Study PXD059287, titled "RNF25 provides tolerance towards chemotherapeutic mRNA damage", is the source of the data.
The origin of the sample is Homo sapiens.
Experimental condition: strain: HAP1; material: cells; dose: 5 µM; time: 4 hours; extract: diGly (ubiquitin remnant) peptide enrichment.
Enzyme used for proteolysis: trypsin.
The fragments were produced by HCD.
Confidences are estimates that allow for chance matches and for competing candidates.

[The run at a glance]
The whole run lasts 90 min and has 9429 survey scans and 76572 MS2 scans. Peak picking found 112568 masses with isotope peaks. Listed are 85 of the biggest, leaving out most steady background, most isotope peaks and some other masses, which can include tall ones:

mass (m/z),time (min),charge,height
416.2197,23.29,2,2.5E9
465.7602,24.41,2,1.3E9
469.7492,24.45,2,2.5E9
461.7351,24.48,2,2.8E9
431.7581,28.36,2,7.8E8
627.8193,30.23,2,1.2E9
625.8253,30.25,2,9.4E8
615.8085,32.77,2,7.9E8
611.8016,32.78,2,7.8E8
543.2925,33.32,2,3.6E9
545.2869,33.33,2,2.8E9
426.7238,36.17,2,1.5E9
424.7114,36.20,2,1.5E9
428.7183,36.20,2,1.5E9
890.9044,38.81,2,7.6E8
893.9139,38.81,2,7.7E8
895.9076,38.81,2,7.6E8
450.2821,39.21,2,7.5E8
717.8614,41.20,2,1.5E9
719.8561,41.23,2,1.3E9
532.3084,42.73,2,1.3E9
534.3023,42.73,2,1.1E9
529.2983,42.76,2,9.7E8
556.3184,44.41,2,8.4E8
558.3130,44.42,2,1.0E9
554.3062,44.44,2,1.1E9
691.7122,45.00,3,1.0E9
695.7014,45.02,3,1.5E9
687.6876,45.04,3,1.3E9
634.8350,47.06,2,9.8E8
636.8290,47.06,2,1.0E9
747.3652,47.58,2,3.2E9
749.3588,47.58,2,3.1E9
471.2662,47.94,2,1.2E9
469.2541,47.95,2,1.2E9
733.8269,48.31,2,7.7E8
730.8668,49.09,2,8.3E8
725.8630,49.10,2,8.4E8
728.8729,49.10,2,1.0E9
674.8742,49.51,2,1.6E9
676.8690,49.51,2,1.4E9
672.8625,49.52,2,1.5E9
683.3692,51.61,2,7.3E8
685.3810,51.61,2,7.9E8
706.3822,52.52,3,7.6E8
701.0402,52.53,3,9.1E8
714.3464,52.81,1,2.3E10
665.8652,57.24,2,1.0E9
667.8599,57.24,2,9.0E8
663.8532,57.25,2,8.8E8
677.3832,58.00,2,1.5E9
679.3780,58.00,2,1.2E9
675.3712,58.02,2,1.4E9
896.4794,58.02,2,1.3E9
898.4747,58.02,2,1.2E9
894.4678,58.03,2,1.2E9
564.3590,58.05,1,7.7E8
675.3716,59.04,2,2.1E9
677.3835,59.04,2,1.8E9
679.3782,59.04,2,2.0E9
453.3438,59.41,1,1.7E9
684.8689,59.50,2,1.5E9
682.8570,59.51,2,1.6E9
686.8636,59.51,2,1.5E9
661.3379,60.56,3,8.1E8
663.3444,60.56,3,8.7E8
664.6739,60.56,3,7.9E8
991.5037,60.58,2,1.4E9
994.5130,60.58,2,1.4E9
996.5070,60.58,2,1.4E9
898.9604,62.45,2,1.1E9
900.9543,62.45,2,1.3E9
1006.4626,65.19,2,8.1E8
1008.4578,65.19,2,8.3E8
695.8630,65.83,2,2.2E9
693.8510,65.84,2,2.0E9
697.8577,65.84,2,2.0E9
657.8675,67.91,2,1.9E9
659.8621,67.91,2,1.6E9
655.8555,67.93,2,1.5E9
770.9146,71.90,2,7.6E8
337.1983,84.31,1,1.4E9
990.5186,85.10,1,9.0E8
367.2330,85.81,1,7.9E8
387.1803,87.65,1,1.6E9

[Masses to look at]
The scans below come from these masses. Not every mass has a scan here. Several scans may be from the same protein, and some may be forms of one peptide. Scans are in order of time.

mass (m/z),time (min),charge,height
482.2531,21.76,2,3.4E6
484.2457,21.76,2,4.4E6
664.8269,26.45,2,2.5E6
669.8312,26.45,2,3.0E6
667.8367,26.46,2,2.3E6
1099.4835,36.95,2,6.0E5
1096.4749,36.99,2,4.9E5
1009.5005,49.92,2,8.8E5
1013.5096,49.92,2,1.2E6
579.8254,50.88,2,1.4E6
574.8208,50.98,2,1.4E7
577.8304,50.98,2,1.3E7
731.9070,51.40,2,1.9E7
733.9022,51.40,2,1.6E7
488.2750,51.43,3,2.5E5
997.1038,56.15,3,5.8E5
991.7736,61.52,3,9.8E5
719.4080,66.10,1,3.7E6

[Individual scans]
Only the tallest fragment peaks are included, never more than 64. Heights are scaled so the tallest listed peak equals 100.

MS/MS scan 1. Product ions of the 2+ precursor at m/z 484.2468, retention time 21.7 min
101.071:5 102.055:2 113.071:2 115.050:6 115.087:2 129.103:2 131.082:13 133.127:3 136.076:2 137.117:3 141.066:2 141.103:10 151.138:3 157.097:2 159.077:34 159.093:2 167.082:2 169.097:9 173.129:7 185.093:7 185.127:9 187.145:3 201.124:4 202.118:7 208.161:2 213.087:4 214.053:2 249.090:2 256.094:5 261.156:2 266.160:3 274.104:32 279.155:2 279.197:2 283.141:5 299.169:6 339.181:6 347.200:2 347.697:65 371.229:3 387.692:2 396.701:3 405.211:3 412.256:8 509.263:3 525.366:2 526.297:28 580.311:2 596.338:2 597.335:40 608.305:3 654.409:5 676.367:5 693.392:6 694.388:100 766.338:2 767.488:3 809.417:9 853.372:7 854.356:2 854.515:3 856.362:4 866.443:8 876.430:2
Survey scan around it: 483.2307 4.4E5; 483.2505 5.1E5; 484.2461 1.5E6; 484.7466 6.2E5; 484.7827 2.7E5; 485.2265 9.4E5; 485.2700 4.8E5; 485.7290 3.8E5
Rank 1: TGDPANLNR[Label:13C(6)15N(4)] 99%
Peak assignments: 185.127: y1 | 299.169: y2 | 412.256: y3 | 526.297: y4 | 597.335: y5 | 694.388: y6 | 347.697: y6(2+) | 809.417: y7 | 405.211: y7(2+) | 866.443: y8 | 159.077: b2 | 274.104: b3 | 580.311: y5-17 | 339.181: y6-17(2+) | 396.701: y7-17(2+) | 141.066: b2-18 | 256.094: b3-18 | 766.338: b8-17 | 131.082: a2 | 141.103: internal PA-28 | 169.097: internal PA | 185.093: internal DP-28 | 213.087: internal DP | 283.141: internal PAN

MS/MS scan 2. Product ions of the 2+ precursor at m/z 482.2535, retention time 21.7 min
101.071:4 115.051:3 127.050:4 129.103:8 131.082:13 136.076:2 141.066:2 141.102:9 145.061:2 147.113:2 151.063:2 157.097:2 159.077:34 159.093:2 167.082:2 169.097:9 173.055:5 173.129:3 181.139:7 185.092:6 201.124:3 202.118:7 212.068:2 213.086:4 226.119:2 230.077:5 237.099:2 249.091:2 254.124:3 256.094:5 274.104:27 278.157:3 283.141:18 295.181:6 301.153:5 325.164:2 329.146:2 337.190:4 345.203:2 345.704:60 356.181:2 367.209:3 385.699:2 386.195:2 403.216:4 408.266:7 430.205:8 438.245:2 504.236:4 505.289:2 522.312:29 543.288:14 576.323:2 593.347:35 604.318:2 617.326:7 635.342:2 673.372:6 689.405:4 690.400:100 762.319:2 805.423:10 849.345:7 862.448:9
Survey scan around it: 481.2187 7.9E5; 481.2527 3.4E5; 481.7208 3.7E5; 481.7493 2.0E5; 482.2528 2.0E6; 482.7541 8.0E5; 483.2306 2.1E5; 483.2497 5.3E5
Relative to scan 1, this peptide measures about 3.99 Da lighter. Recurring here: scan 1's b2 and b3. Shifted by that mass: scan 1's y1 to 181.139, y2 to 295.181, y3 to 408.266, y4 to 522.312, y5 to 593.347.
Rank 1: TGDPANLNR[Label:13C(6)] 99%
Peak assignments: 181.139: y1 | 295.181: y2 | 408.266: y3 | 522.312: y4 | 593.347: y5 | 690.400: y6 | 345.704: y6(2+) | 805.423: y7 | 403.216: y7(2+) | 862.448: y8 | 159.077: b2 | 274.104: b3 | 278.157: y2-17 | 576.323: y5-17 | 673.372: y6-17 | 337.190: y6-17(2+) | 141.066: b2-18 | 256.094: b3-18 | 131.082: a2 | 141.102: internal PA-28 | 145.061: internal GD-28 | 169.097: internal PA | 173.055: internal GD | 185.092: internal DP-28 | 213.086: internal DP | 283.141: internal PAN

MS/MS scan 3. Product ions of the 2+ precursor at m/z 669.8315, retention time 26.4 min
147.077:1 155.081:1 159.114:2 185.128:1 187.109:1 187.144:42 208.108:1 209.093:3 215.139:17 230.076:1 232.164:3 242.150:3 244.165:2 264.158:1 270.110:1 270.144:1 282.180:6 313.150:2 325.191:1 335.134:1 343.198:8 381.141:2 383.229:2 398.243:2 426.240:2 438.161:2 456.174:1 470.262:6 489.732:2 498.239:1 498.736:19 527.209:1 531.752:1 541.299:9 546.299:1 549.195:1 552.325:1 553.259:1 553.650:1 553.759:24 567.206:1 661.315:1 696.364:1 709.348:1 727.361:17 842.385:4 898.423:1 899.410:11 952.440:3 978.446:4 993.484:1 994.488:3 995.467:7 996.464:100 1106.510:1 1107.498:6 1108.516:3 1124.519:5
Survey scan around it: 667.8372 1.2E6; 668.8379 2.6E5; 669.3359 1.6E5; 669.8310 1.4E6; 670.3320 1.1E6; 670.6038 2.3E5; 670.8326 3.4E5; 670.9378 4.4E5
Rank 1: TLQPGDGEASTPR[Label:13C(6)15N(4)] 99%
Peak assignments: 185.128: y1 | 282.180: y2 | 383.229: y3 | 470.262: y4 | 541.299: y5 | 727.361: y7 | 842.385: y8 | 899.410: y9 | 996.464: y10 | 498.736: y10(2+) | 1124.519: y11 | 215.139: b2 | 343.198: b3 | 709.348: y7-18 | 978.446: y10-18 | 489.732: y10-18(2+) | 1106.510: y11-18 | 1107.498: y11-17 | 553.759: y11-18(2+) | 325.191: b3-18 | 187.144: a2 | 661.315: p-17(2+) | 155.081: internal PG | 230.076: internal GDG | 242.150: internal LQ | 270.110: internal PGD | 456.174: internal PGDGE | 527.209: internal PGDGEA

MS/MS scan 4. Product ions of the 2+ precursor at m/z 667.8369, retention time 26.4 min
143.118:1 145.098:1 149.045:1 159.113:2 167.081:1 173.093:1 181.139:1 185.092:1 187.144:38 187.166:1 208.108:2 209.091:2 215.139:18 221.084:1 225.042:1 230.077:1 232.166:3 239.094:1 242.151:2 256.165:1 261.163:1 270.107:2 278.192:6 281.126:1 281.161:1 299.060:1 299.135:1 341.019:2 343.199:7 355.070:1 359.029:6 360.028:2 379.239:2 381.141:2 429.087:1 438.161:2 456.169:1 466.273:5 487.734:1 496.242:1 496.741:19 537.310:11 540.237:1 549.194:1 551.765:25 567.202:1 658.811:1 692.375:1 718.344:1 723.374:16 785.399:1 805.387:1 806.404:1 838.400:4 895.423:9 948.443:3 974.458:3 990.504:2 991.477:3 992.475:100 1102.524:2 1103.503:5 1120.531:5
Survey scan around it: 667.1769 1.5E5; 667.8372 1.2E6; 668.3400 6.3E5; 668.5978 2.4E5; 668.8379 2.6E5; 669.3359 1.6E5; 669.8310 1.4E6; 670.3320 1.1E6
Relative to scan 3, the neutral mass is about 3.99 Da lighter. Recurring here: scan 3's b2 and b3. Shifted by that mass: scan 3's y1 to 181.139, y2 to 278.192, y3 to 379.239, y4 to 466.273, y5 to 537.310.
Rank 1: TLQPGDGEASTPR[Label:13C(6)] 99%
Peak assignments: 181.139: y1 | 278.192: y2 | 379.239: y3 | 466.273: y4 | 537.310: y5 | 723.374: y7 | 838.400: y8 | 895.423: y9 | 992.475: y10 | 496.741: y10(2+) | 1120.531: y11 | 215.139: b2 | 343.199: b3 | 261.163: y2-17 | 974.458: y10-18 | 487.734: y10-18(2+) | 1102.524: y11-18 | 1103.503: y11-17 | 551.765: y11-18(2+) | 187.144: a2 | 230.077: internal GDG | 242.151: internal LQ | 270.107: internal PGD | 456.169: internal PGDGE

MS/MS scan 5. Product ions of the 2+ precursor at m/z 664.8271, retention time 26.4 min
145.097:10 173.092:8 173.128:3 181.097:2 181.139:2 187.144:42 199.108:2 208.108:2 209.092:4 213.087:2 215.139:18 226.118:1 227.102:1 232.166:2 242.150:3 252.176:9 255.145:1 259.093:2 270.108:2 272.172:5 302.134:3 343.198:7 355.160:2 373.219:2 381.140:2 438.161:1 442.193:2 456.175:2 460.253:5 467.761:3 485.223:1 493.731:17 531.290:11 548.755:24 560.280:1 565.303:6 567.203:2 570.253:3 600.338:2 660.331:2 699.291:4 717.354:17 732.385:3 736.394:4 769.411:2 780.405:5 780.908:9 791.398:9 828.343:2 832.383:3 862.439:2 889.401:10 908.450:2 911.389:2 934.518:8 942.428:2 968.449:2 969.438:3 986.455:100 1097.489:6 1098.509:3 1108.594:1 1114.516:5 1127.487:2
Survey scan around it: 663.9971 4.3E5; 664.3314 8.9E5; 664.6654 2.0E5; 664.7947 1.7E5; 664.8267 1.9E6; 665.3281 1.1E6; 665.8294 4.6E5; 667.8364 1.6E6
Relative to scan 4, this peptide measures about 6.02 Da lighter. Shared peaks include that scan's b2 and b3. Moved by the same mass: that scan's y2 to 272.172, y3 to 373.219, y4 to 460.253, y5 to 531.290, y7 to 717.354.
Rank 1: TLQPGDGEASTPR 99%
Peak assignments: 272.172: y2 | 373.219: y3 | 460.253: y4 | 531.290: y5 | 660.331: y6 | 717.354: y7 | 832.383: y8 | 889.401: y9 | 986.455: y10 | 493.731: y10(2+) | 1114.516: y11 | 215.139: b2 | 343.198: b3 | 255.145: y2-17 | 968.449: y10-18 | 485.223: y10-17(2+) | 1097.489: y11-17 | 548.755: y11-18(2+) | 187.144: a2 | 181.097: internal TP-18 | 199.108: internal TP | 226.118: internal QP | 242.150: internal LQ | 270.108: internal PGD | 456.175: internal PGDGE

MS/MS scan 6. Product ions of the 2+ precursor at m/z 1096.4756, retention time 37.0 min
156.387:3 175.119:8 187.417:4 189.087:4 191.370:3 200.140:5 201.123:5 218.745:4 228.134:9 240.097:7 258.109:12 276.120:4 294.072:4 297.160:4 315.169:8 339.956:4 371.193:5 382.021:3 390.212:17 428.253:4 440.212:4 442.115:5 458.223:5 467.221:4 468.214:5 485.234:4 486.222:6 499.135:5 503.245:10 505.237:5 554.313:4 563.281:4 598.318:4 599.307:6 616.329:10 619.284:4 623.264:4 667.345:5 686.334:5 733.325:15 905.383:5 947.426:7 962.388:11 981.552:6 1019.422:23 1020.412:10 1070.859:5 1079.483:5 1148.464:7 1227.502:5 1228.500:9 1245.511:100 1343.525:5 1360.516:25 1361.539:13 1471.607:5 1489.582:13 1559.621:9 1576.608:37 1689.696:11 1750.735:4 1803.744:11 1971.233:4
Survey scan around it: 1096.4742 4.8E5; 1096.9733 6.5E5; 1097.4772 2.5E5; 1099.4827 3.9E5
Rank 1: TSSLNLSEDPEGGGDNNDSQR 99%
Peak assignments: 175.119: y1 | 390.212: y3 | 505.237: y4 | 619.284: y5 | 733.325: y6 | 905.383: y8 | 962.388: y9 | 1019.422: y10 | 1148.464: y11 | 1245.511: y12 | 623.264: y12(2+) | 1360.516: y13 | 1489.582: y14 | 1576.608: y15 | 1689.696: y16 | 1803.744: y17 | 189.087: b2 | 276.120: b3 | 503.245: b5 | 616.329: b6 | 947.426: b9 | 1227.502: y12-18 | 1228.500: y12-17 | 1343.525: y13-17 | 258.109: b3-18 | 371.193: b4-18 | 485.234: b5-18 | 486.222: b5-17 | 598.318: b6-18 | 599.307: b6-17 | 686.334: b7-17 | 200.140: internal LN-28 | 201.123: internal SL | 228.134: internal LN | 315.169: internal SLN | 428.253: internal SLNL

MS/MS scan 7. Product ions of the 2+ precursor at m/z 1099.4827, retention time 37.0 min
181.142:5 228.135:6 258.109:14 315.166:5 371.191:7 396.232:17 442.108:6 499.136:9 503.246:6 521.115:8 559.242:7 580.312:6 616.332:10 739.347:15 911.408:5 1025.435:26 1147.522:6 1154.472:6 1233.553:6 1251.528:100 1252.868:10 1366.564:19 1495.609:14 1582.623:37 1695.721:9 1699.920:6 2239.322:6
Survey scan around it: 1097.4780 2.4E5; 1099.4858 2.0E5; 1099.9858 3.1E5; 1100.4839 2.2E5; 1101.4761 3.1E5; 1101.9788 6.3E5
Relative to scan 6, this peptide measures about 6.01 Da heavier. Shared peaks include that scan's b5 and b6. Moved by the same mass: scan 6's y3 to 396.232, y6 to 739.347, y8 to 911.408, y10 to 1025.435, y11 to 1154.472.
Rank 1: TSSLNLSEDPEGGGDNNDSQR[Label:13C(6)] 99%
Peak assignments: 181.142: y1 | 396.232: y3 | 739.347: y6 | 911.408: y8 | 1025.435: y10 | 1154.472: y11 | 1251.528: y12 | 1366.564: y13 | 1495.609: y14 | 1582.623: y15 | 1695.721: y16 | 503.246: b5 | 616.332: b6 | 258.109: b3-18 | 371.191: b4-18 | 228.135: internal LN | 315.166: internal SLN

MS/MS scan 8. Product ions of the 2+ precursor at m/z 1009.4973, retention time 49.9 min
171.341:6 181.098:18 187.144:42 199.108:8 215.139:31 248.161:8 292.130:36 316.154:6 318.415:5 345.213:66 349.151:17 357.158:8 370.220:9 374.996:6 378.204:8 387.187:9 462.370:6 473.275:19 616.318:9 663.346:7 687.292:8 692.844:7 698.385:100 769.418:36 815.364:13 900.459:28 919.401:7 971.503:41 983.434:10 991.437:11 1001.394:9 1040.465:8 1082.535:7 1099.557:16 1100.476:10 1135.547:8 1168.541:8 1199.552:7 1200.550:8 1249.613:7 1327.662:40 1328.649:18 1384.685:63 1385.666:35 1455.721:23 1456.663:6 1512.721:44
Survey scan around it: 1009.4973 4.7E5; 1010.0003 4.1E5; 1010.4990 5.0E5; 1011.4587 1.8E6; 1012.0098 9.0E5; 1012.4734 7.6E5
Rank 1: TIYQGAGPMQAMAPQGAPTK 99%
Peak assignments: 248.161: y2 | 345.213: y3 | 473.275: y5 | 698.385: y7 | 769.418: y8 | 900.459: y9 | 971.503: y10 | 1099.557: y11 | 1327.662: y13 | 1384.685: y14 | 692.844: y14(2+) | 1455.721: y15 | 1512.721: y16 | 215.139: b2 | 378.204: b3 | 1082.535: y11-17 | 616.318: b6-18 | 187.144: a2 | 181.098: internal PT-18 | 199.108: internal PT | 292.130: internal YQ | 349.151: internal YQG | 357.158: internal PMQ

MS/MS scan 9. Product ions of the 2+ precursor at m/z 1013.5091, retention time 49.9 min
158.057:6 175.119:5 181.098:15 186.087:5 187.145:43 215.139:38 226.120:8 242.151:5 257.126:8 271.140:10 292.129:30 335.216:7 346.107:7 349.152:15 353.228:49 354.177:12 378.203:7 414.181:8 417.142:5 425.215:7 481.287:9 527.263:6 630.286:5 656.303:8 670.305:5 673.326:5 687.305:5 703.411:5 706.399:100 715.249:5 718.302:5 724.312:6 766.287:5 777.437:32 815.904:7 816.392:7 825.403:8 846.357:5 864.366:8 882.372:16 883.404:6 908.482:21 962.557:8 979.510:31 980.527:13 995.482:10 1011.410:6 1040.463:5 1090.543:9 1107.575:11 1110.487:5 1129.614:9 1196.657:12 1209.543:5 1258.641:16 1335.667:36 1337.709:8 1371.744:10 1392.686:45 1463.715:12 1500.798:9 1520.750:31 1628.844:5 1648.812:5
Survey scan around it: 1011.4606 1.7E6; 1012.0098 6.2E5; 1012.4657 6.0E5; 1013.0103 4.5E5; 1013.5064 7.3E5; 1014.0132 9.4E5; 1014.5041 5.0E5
Compared with scan 8, this peptide measures about 8.02 Da heavier. The peaks in common include that scan's b2 and b3. Shifted by that mass: that scan's y3 to 353.228, y5 to 481.287, y7 to 706.399, y8 to 777.437, y9 to 908.482.
Rank 1: TIYQGAGPMQAMAPQGAPTK[Label:13C(6)15N(2)] 99%
Peak assignments: 353.228: y3 | 481.287: y5 | 706.399: y7 | 777.437: y8 | 908.482: y9 | 979.510: y10 | 1107.575: y11 | 1335.667: y13 | 1392.686: y14 | 1463.715: y15 | 1520.750: y16 | 1648.812: y17 | 215.139: b2 | 378.203: b3 | 335.216: y3-18 | 1090.543: y11-17 | 815.904: y17-18(2+) | 816.392: y17-17(2+) | 673.326: b7-18 | 187.145: a2 | 186.087: internal QG | 226.120: internal PQ | 257.126: internal QGA | 292.129: internal YQ | 349.152: internal YQG | 354.177: internal APQG | 414.181: internal GPMQ

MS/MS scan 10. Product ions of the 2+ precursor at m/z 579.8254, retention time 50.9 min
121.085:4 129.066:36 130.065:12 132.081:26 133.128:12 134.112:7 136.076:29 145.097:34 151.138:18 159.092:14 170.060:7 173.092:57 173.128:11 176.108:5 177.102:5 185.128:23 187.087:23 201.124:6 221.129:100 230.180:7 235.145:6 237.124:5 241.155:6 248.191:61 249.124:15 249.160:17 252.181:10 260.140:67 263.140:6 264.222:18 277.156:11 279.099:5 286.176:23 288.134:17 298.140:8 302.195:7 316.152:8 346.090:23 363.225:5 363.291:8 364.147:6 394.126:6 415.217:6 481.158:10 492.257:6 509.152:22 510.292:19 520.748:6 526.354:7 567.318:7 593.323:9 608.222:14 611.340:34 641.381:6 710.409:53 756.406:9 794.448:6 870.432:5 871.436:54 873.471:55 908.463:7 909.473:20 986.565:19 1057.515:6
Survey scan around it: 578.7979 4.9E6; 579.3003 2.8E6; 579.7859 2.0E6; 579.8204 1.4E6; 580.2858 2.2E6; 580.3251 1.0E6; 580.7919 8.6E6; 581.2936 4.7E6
Rank 1: TALYVTPLDR[Label:13C(6)15N(4)] 99%
Peak assignments: 185.128: y1 | 510.292: y4 | 611.340: y5 | 710.409: y6 | 873.471: y7 | 986.565: y8 | 173.092: b2 | 286.176: b3 | 593.323: y5-18 | 145.097: a2 | 136.076: imm. Y

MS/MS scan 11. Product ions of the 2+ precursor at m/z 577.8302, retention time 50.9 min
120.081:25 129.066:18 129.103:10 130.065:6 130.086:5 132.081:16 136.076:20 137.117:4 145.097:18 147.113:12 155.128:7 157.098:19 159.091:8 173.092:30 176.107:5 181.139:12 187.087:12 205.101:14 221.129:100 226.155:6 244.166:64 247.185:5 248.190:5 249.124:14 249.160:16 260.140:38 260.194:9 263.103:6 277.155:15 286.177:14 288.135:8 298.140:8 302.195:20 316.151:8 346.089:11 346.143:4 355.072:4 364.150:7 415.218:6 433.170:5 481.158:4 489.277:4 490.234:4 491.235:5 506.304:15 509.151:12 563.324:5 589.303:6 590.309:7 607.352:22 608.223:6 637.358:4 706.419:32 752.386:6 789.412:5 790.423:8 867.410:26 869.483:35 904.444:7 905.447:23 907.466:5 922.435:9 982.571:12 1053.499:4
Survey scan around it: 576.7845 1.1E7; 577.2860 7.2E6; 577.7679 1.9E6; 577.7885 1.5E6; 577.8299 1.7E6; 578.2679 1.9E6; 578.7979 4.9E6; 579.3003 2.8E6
Compared with scan 10, the neutral mass is about 3.99 Da lighter. Recurring here: scan 10's b2 and b3. Moved by the same mass: scan 10's y1 to 181.139, y4 to 506.304, y5 to 607.352, y6 to 706.419, y7 to 869.483.
Rank 1: TALYVTPLDR[Label:13C(6)] 99%
Peak assignments: 181.139: y1 | 506.304: y4 | 607.352: y5 | 706.419: y6 | 869.483: y7 | 982.571: y8 | 173.092: b2 | 286.177: b3 | 489.277: y4-17 | 145.097: a2 | 136.076: imm. Y

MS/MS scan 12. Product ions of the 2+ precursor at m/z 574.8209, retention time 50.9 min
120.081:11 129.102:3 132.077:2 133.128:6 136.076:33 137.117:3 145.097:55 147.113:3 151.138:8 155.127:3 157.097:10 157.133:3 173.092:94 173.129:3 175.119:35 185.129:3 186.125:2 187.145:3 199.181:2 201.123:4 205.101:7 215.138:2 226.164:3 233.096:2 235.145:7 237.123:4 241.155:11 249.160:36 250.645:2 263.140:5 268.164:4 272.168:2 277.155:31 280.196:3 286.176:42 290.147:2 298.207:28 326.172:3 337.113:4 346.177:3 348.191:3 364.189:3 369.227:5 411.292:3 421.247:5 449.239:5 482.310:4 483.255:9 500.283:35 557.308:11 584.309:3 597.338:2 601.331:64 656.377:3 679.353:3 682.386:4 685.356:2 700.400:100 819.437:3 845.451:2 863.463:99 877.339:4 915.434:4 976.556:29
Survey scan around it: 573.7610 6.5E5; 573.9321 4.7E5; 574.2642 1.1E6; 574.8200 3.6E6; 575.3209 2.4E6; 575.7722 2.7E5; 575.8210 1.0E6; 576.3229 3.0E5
Against scan 11, the neutral mass is about 6.02 Da lighter. Recurring here: that scan's b2 and b3. Moved by the same mass: that scan's y1 to 175.119, y4 to 500.283, y5 to 601.331, y6 to 700.400, y7 to 863.463.
Rank 1: TALYVTPLDR 99%
Peak assignments: 175.119: y1 | 290.147: y2 | 500.283: y4 | 601.331: y5 | 700.400: y6 | 863.463: y7 | 976.556: y8 | 173.092: b2 | 286.176: b3 | 449.239: b4 | 483.255: y4-17 | 584.309: y5-17 | 682.386: y6-18 | 845.451: y7-18 | 268.164: b3-18 | 145.097: a2 | 421.247: a4 | 157.133: internal AL-28 | 173.129: internal VT-28 | 185.129: internal AL | 201.123: internal VT | 235.145: internal YV-28 | 249.160: internal LY-28 | 263.140: internal YV | 277.155: internal LY | 326.172: internal PLD | 346.177: internal YVT-18 | 348.191: internal ALY | 364.189: internal YVT | 136.076: imm. Y

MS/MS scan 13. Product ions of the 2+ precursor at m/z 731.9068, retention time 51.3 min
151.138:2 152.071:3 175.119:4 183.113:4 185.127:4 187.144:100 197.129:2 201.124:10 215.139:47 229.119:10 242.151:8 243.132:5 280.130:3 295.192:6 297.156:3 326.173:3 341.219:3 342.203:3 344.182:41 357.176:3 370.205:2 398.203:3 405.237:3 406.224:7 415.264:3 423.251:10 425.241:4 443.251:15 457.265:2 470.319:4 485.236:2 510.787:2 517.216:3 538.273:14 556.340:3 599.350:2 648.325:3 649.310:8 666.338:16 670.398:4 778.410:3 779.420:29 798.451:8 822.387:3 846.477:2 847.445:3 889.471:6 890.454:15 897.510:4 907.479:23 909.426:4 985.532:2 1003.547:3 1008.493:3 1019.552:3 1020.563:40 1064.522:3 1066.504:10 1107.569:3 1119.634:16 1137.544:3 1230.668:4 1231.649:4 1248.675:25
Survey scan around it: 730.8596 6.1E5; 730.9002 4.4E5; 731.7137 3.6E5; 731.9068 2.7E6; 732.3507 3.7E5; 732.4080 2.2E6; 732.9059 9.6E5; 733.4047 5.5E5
Rank 1: TIEVLQLQDQGSK[Label:2H(4)] 99%
Peak assignments: 151.138: y1 | 295.192: y3 | 423.251: y4 | 538.273: y5 | 666.338: y6 | 779.420: y7 | 907.479: y8 | 1020.563: y9 | 510.787: y9(2+) | 1119.634: y10 | 1248.675: y11 | 215.139: b2 | 344.182: b3 | 443.251: b4 | 556.340: b5 | 405.237: y4-18 | 406.224: y4-17 | 648.325: y6-18 | 649.310: y6-17 | 889.471: y8-18 | 890.454: y8-17 | 1230.668: y11-18 | 1231.649: y11-17 | 197.129: b2-18 | 326.173: b3-18 | 425.241: b4-18 | 187.144: a2 | 201.124: internal EV-28 | 229.119: internal EV | 242.151: internal LQ | 243.132: internal IE | 341.219: internal VLQ | 342.203: internal IEV | 357.176: internal LQD | 485.236: internal QLQD

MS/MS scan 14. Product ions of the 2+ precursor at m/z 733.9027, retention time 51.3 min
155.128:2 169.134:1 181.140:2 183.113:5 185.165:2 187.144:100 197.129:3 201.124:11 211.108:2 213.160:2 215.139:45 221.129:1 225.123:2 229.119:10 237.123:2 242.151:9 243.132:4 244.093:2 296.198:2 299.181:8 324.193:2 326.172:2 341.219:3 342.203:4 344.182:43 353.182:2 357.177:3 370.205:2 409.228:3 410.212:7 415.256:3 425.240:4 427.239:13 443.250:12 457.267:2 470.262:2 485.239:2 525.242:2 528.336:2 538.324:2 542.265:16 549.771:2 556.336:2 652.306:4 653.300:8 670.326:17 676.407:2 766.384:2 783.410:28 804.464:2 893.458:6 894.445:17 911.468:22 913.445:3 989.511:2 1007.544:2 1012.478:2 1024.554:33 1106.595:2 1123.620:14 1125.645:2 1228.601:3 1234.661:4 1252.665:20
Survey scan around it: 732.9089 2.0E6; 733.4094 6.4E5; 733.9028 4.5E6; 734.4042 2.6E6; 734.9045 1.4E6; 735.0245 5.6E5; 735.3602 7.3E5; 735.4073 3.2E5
Compared with scan 13, the neutral mass is about 3.99 Da heavier. The peaks in common include scan 13's b2, b3, b4 and b5. Moved by the same mass: that scan's y1 to 155.128, y3 to 299.181, y4 to 427.239, y5 to 542.265, y6 to 670.326.
Rank 1: TIEVLQLQDQGSK[Label:13C(6)15N(2)] 99%
Peak assignments: 155.128: y1 | 299.181: y3 | 427.239: y4 | 542.265: y5 | 670.326: y6 | 783.410: y7 | 911.468: y8 | 1024.554: y9 | 1123.620: y10 | 1252.665: y11 | 215.139: b2 | 344.182: b3 | 443.250: b4 | 556.336: b5 | 409.228: y4-18 | 410.212: y4-17 | 525.242: y5-17 | 653.300: y6-17 | 766.384: y7-17 | 893.458: y8-18 | 894.445: y8-17 | 1106.595: y10-17 | 1234.661: y11-18 | 197.129: b2-18 | 326.172: b3-18 | 425.240: b4-18 | 538.324: b5-18 | 187.144: a2 | 415.256: a4 | 528.336: a5 | 185.165: internal VL-28 | 201.124: internal EV-28 | 211.108: internal EV-18 | 213.160: internal VL | 225.123: internal IE-18 | 229.119: internal EV | 242.151: internal LQ | 243.132: internal IE | 244.093: internal QD | 324.193: internal IEV-18 | 341.219: internal VLQ | 342.203: internal IEV | 357.177: internal LQD | 470.262: internal EVLQ | 485.239: internal QLQD

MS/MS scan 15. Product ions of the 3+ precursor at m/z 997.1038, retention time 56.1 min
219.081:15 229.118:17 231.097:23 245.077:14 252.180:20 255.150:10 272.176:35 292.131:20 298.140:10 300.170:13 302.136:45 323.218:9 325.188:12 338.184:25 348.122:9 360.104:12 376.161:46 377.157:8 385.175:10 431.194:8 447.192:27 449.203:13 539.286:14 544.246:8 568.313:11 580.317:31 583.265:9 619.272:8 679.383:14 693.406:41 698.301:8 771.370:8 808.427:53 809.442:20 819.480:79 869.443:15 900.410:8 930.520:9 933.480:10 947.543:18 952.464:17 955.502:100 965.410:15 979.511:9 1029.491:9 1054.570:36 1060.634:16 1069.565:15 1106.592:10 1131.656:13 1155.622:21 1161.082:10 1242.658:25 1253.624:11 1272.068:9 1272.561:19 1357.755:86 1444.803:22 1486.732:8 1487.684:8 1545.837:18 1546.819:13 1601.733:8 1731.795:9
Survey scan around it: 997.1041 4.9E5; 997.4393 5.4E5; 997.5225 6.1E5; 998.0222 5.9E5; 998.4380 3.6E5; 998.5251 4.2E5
Rank 1: VEM[Oxidation]APLNEEDDEDEDSTVFDIK[GG]YR 99%
Peak assignments: 338.184: y2 | 580.317: y3 | 693.406: y4 | 808.427: y5 | 955.502: y6 | 1054.570: y7 | 1155.622: y8 | 1242.658: y9 | 1486.732: y11 | 1601.733: y12 | 1272.068: y20(2+) | 229.118: b2 | 376.161: b3 | 447.192: b4 | 544.246: b5 | 771.370: b7 | 900.410: b8 | 325.188: internal PLN | 348.122: internal EM[Oxidation]A | 360.104: internal EDD | 698.301: internal PLNEED | 1272.561: y20(2+) M+1

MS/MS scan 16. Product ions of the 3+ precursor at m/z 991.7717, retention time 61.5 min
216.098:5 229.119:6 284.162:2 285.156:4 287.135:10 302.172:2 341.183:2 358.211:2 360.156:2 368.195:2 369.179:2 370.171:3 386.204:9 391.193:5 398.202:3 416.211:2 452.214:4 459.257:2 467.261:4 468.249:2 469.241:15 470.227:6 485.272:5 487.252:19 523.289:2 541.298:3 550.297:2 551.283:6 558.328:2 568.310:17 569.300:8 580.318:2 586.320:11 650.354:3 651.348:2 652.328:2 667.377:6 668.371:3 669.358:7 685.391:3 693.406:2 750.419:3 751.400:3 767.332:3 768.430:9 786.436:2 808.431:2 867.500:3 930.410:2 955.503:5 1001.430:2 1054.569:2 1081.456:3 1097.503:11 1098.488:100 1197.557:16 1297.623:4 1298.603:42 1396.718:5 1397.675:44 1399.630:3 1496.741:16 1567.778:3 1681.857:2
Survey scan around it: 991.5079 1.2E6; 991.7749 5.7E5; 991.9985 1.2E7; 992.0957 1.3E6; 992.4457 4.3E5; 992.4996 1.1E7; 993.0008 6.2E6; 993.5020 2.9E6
Compared with scan 15, the neutral mass is about 16.00 Da lighter. Shared peaks include scan 15's b2, y3, y4, y5, y6 and y7. Shifted by that mass: scan 15's b3 to 360.156.
Rank 1: VEMAPLNEEDDEDEDSTVFDIK[GG]YR 90%
Peak assignments: 580.318: y3 | 693.406: y4 | 808.431: y5 | 955.503: y6 | 1054.569: y7 | 229.119: b2 | 360.156: b3 | 569.300: y8-18(2+)
Apparently also in the isolation window: TVTNAVVTVPAYFNDSQR (2+), giving 302.172: b3 | 487.252: b5 | 586.320: b6 | 685.391: b7 | 786.436: b8 | 1097.503: y9 | 1297.623: y11

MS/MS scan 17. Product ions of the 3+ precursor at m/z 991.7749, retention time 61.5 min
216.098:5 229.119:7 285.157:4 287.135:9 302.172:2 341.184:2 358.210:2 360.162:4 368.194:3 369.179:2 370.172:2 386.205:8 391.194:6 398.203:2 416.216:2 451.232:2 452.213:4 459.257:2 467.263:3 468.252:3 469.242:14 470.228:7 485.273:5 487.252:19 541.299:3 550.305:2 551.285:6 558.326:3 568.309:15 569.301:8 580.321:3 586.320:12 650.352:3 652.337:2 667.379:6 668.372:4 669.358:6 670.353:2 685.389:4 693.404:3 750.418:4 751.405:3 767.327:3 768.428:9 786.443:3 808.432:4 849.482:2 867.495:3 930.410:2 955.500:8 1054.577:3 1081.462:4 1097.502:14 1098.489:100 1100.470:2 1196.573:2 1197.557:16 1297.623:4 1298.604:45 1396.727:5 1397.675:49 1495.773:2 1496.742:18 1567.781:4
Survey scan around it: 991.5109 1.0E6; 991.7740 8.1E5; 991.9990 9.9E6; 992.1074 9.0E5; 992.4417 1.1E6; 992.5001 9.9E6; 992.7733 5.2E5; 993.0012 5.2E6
The same precursor as scan 16 and at about the same time. Recurring here: that scan's b2, b3, y3, y4, y5, y6 and y7.
Rank 1: VEMAPLNEEDDEDEDSTVFDIK[GG]YR 90%
Peak assignments: 580.321: y3 | 693.404: y4 | 808.432: y5 | 955.500: y6 | 1054.577: y7 | 229.119: b2 | 360.162: b3 | 569.301: y8-18(2+)
Apparently also in the isolation window: TVTNAVVTVPAYFNDSQR (2+), giving 302.172: b3 | 416.216: b4 | 487.252: b5 | 586.320: b6 | 685.389: b7 | 1097.502: y9 | 1196.573: y10 | 1297.623: y11

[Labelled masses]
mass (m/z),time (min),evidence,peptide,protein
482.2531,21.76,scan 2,TGDPANLNR[Label:13C(6)],RC3H1 (or a close relative)
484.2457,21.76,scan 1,TGDPANLNR[Label:13C(6)15N(4)],RC3H1 (or a close relative)
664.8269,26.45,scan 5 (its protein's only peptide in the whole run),TLQPGDGEASTPR,MEGF8 (rests on one peptide)
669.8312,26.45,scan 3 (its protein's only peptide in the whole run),TLQPGDGEASTPR[Label:13C(6)15N(4)],MEGF8 (rests on one peptide)
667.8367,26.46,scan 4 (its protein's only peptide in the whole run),TLQPGDGEASTPR[Label:13C(6)],MEGF8 (rests on one peptide)
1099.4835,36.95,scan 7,TSSLNLSEDPEGGGDNNDSQR[Label:13C(6)],RC3H1
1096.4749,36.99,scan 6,TSSLNLSEDPEGGGDNNDSQR,RC3H1
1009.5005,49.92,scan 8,TIYQGAGPMQAMAPQGAPTK,RC3H1
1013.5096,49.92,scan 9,TIYQGAGPMQAMAPQGAPTK[Label:13C(6)15N(2)],RC3H1
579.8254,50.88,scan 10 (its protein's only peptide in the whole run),TALYVTPLDR[Label:13C(6)15N(4)],CGGBP1 (rests on one peptide)
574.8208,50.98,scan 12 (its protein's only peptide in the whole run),TALYVTPLDR,CGGBP1 (rests on one peptide)
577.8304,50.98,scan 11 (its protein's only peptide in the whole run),TALYVTPLDR[Label:13C(6)],CGGBP1 (rests on one peptide)
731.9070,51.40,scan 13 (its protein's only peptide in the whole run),TIEVLQLQDQGSK[Label:2H(4)],MRPL48 (rests on one peptide)
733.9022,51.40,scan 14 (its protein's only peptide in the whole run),TIEVLQLQDQGSK[Label:13C(6)15N(2)],MRPL48 (rests on one peptide)
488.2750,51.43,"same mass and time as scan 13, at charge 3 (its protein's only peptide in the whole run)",TIEVLQLQDQGSK[Label:2H(4)],MRPL48 (rests on one peptide)
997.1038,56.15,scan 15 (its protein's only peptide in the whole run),VEM[Oxidation]APLNEEDDEDEDSTVFDIK[GG]YR,FAM174B (rests on one peptide)
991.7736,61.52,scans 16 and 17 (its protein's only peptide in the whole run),VEMAPLNEEDDEDEDSTVFDIK[GG]YR,FAM174B (rests on one peptide)
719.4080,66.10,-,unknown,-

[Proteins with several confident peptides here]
- Scans 1, 2, 6, 7, 8 and 9: 3 peptides of Roquin-1 (RC3H1, Q5TC82). These scans cover residues 344-352, 888-907 and 1104-1124 of its 1133 residues. 1 of the peptides could also come from a close relative.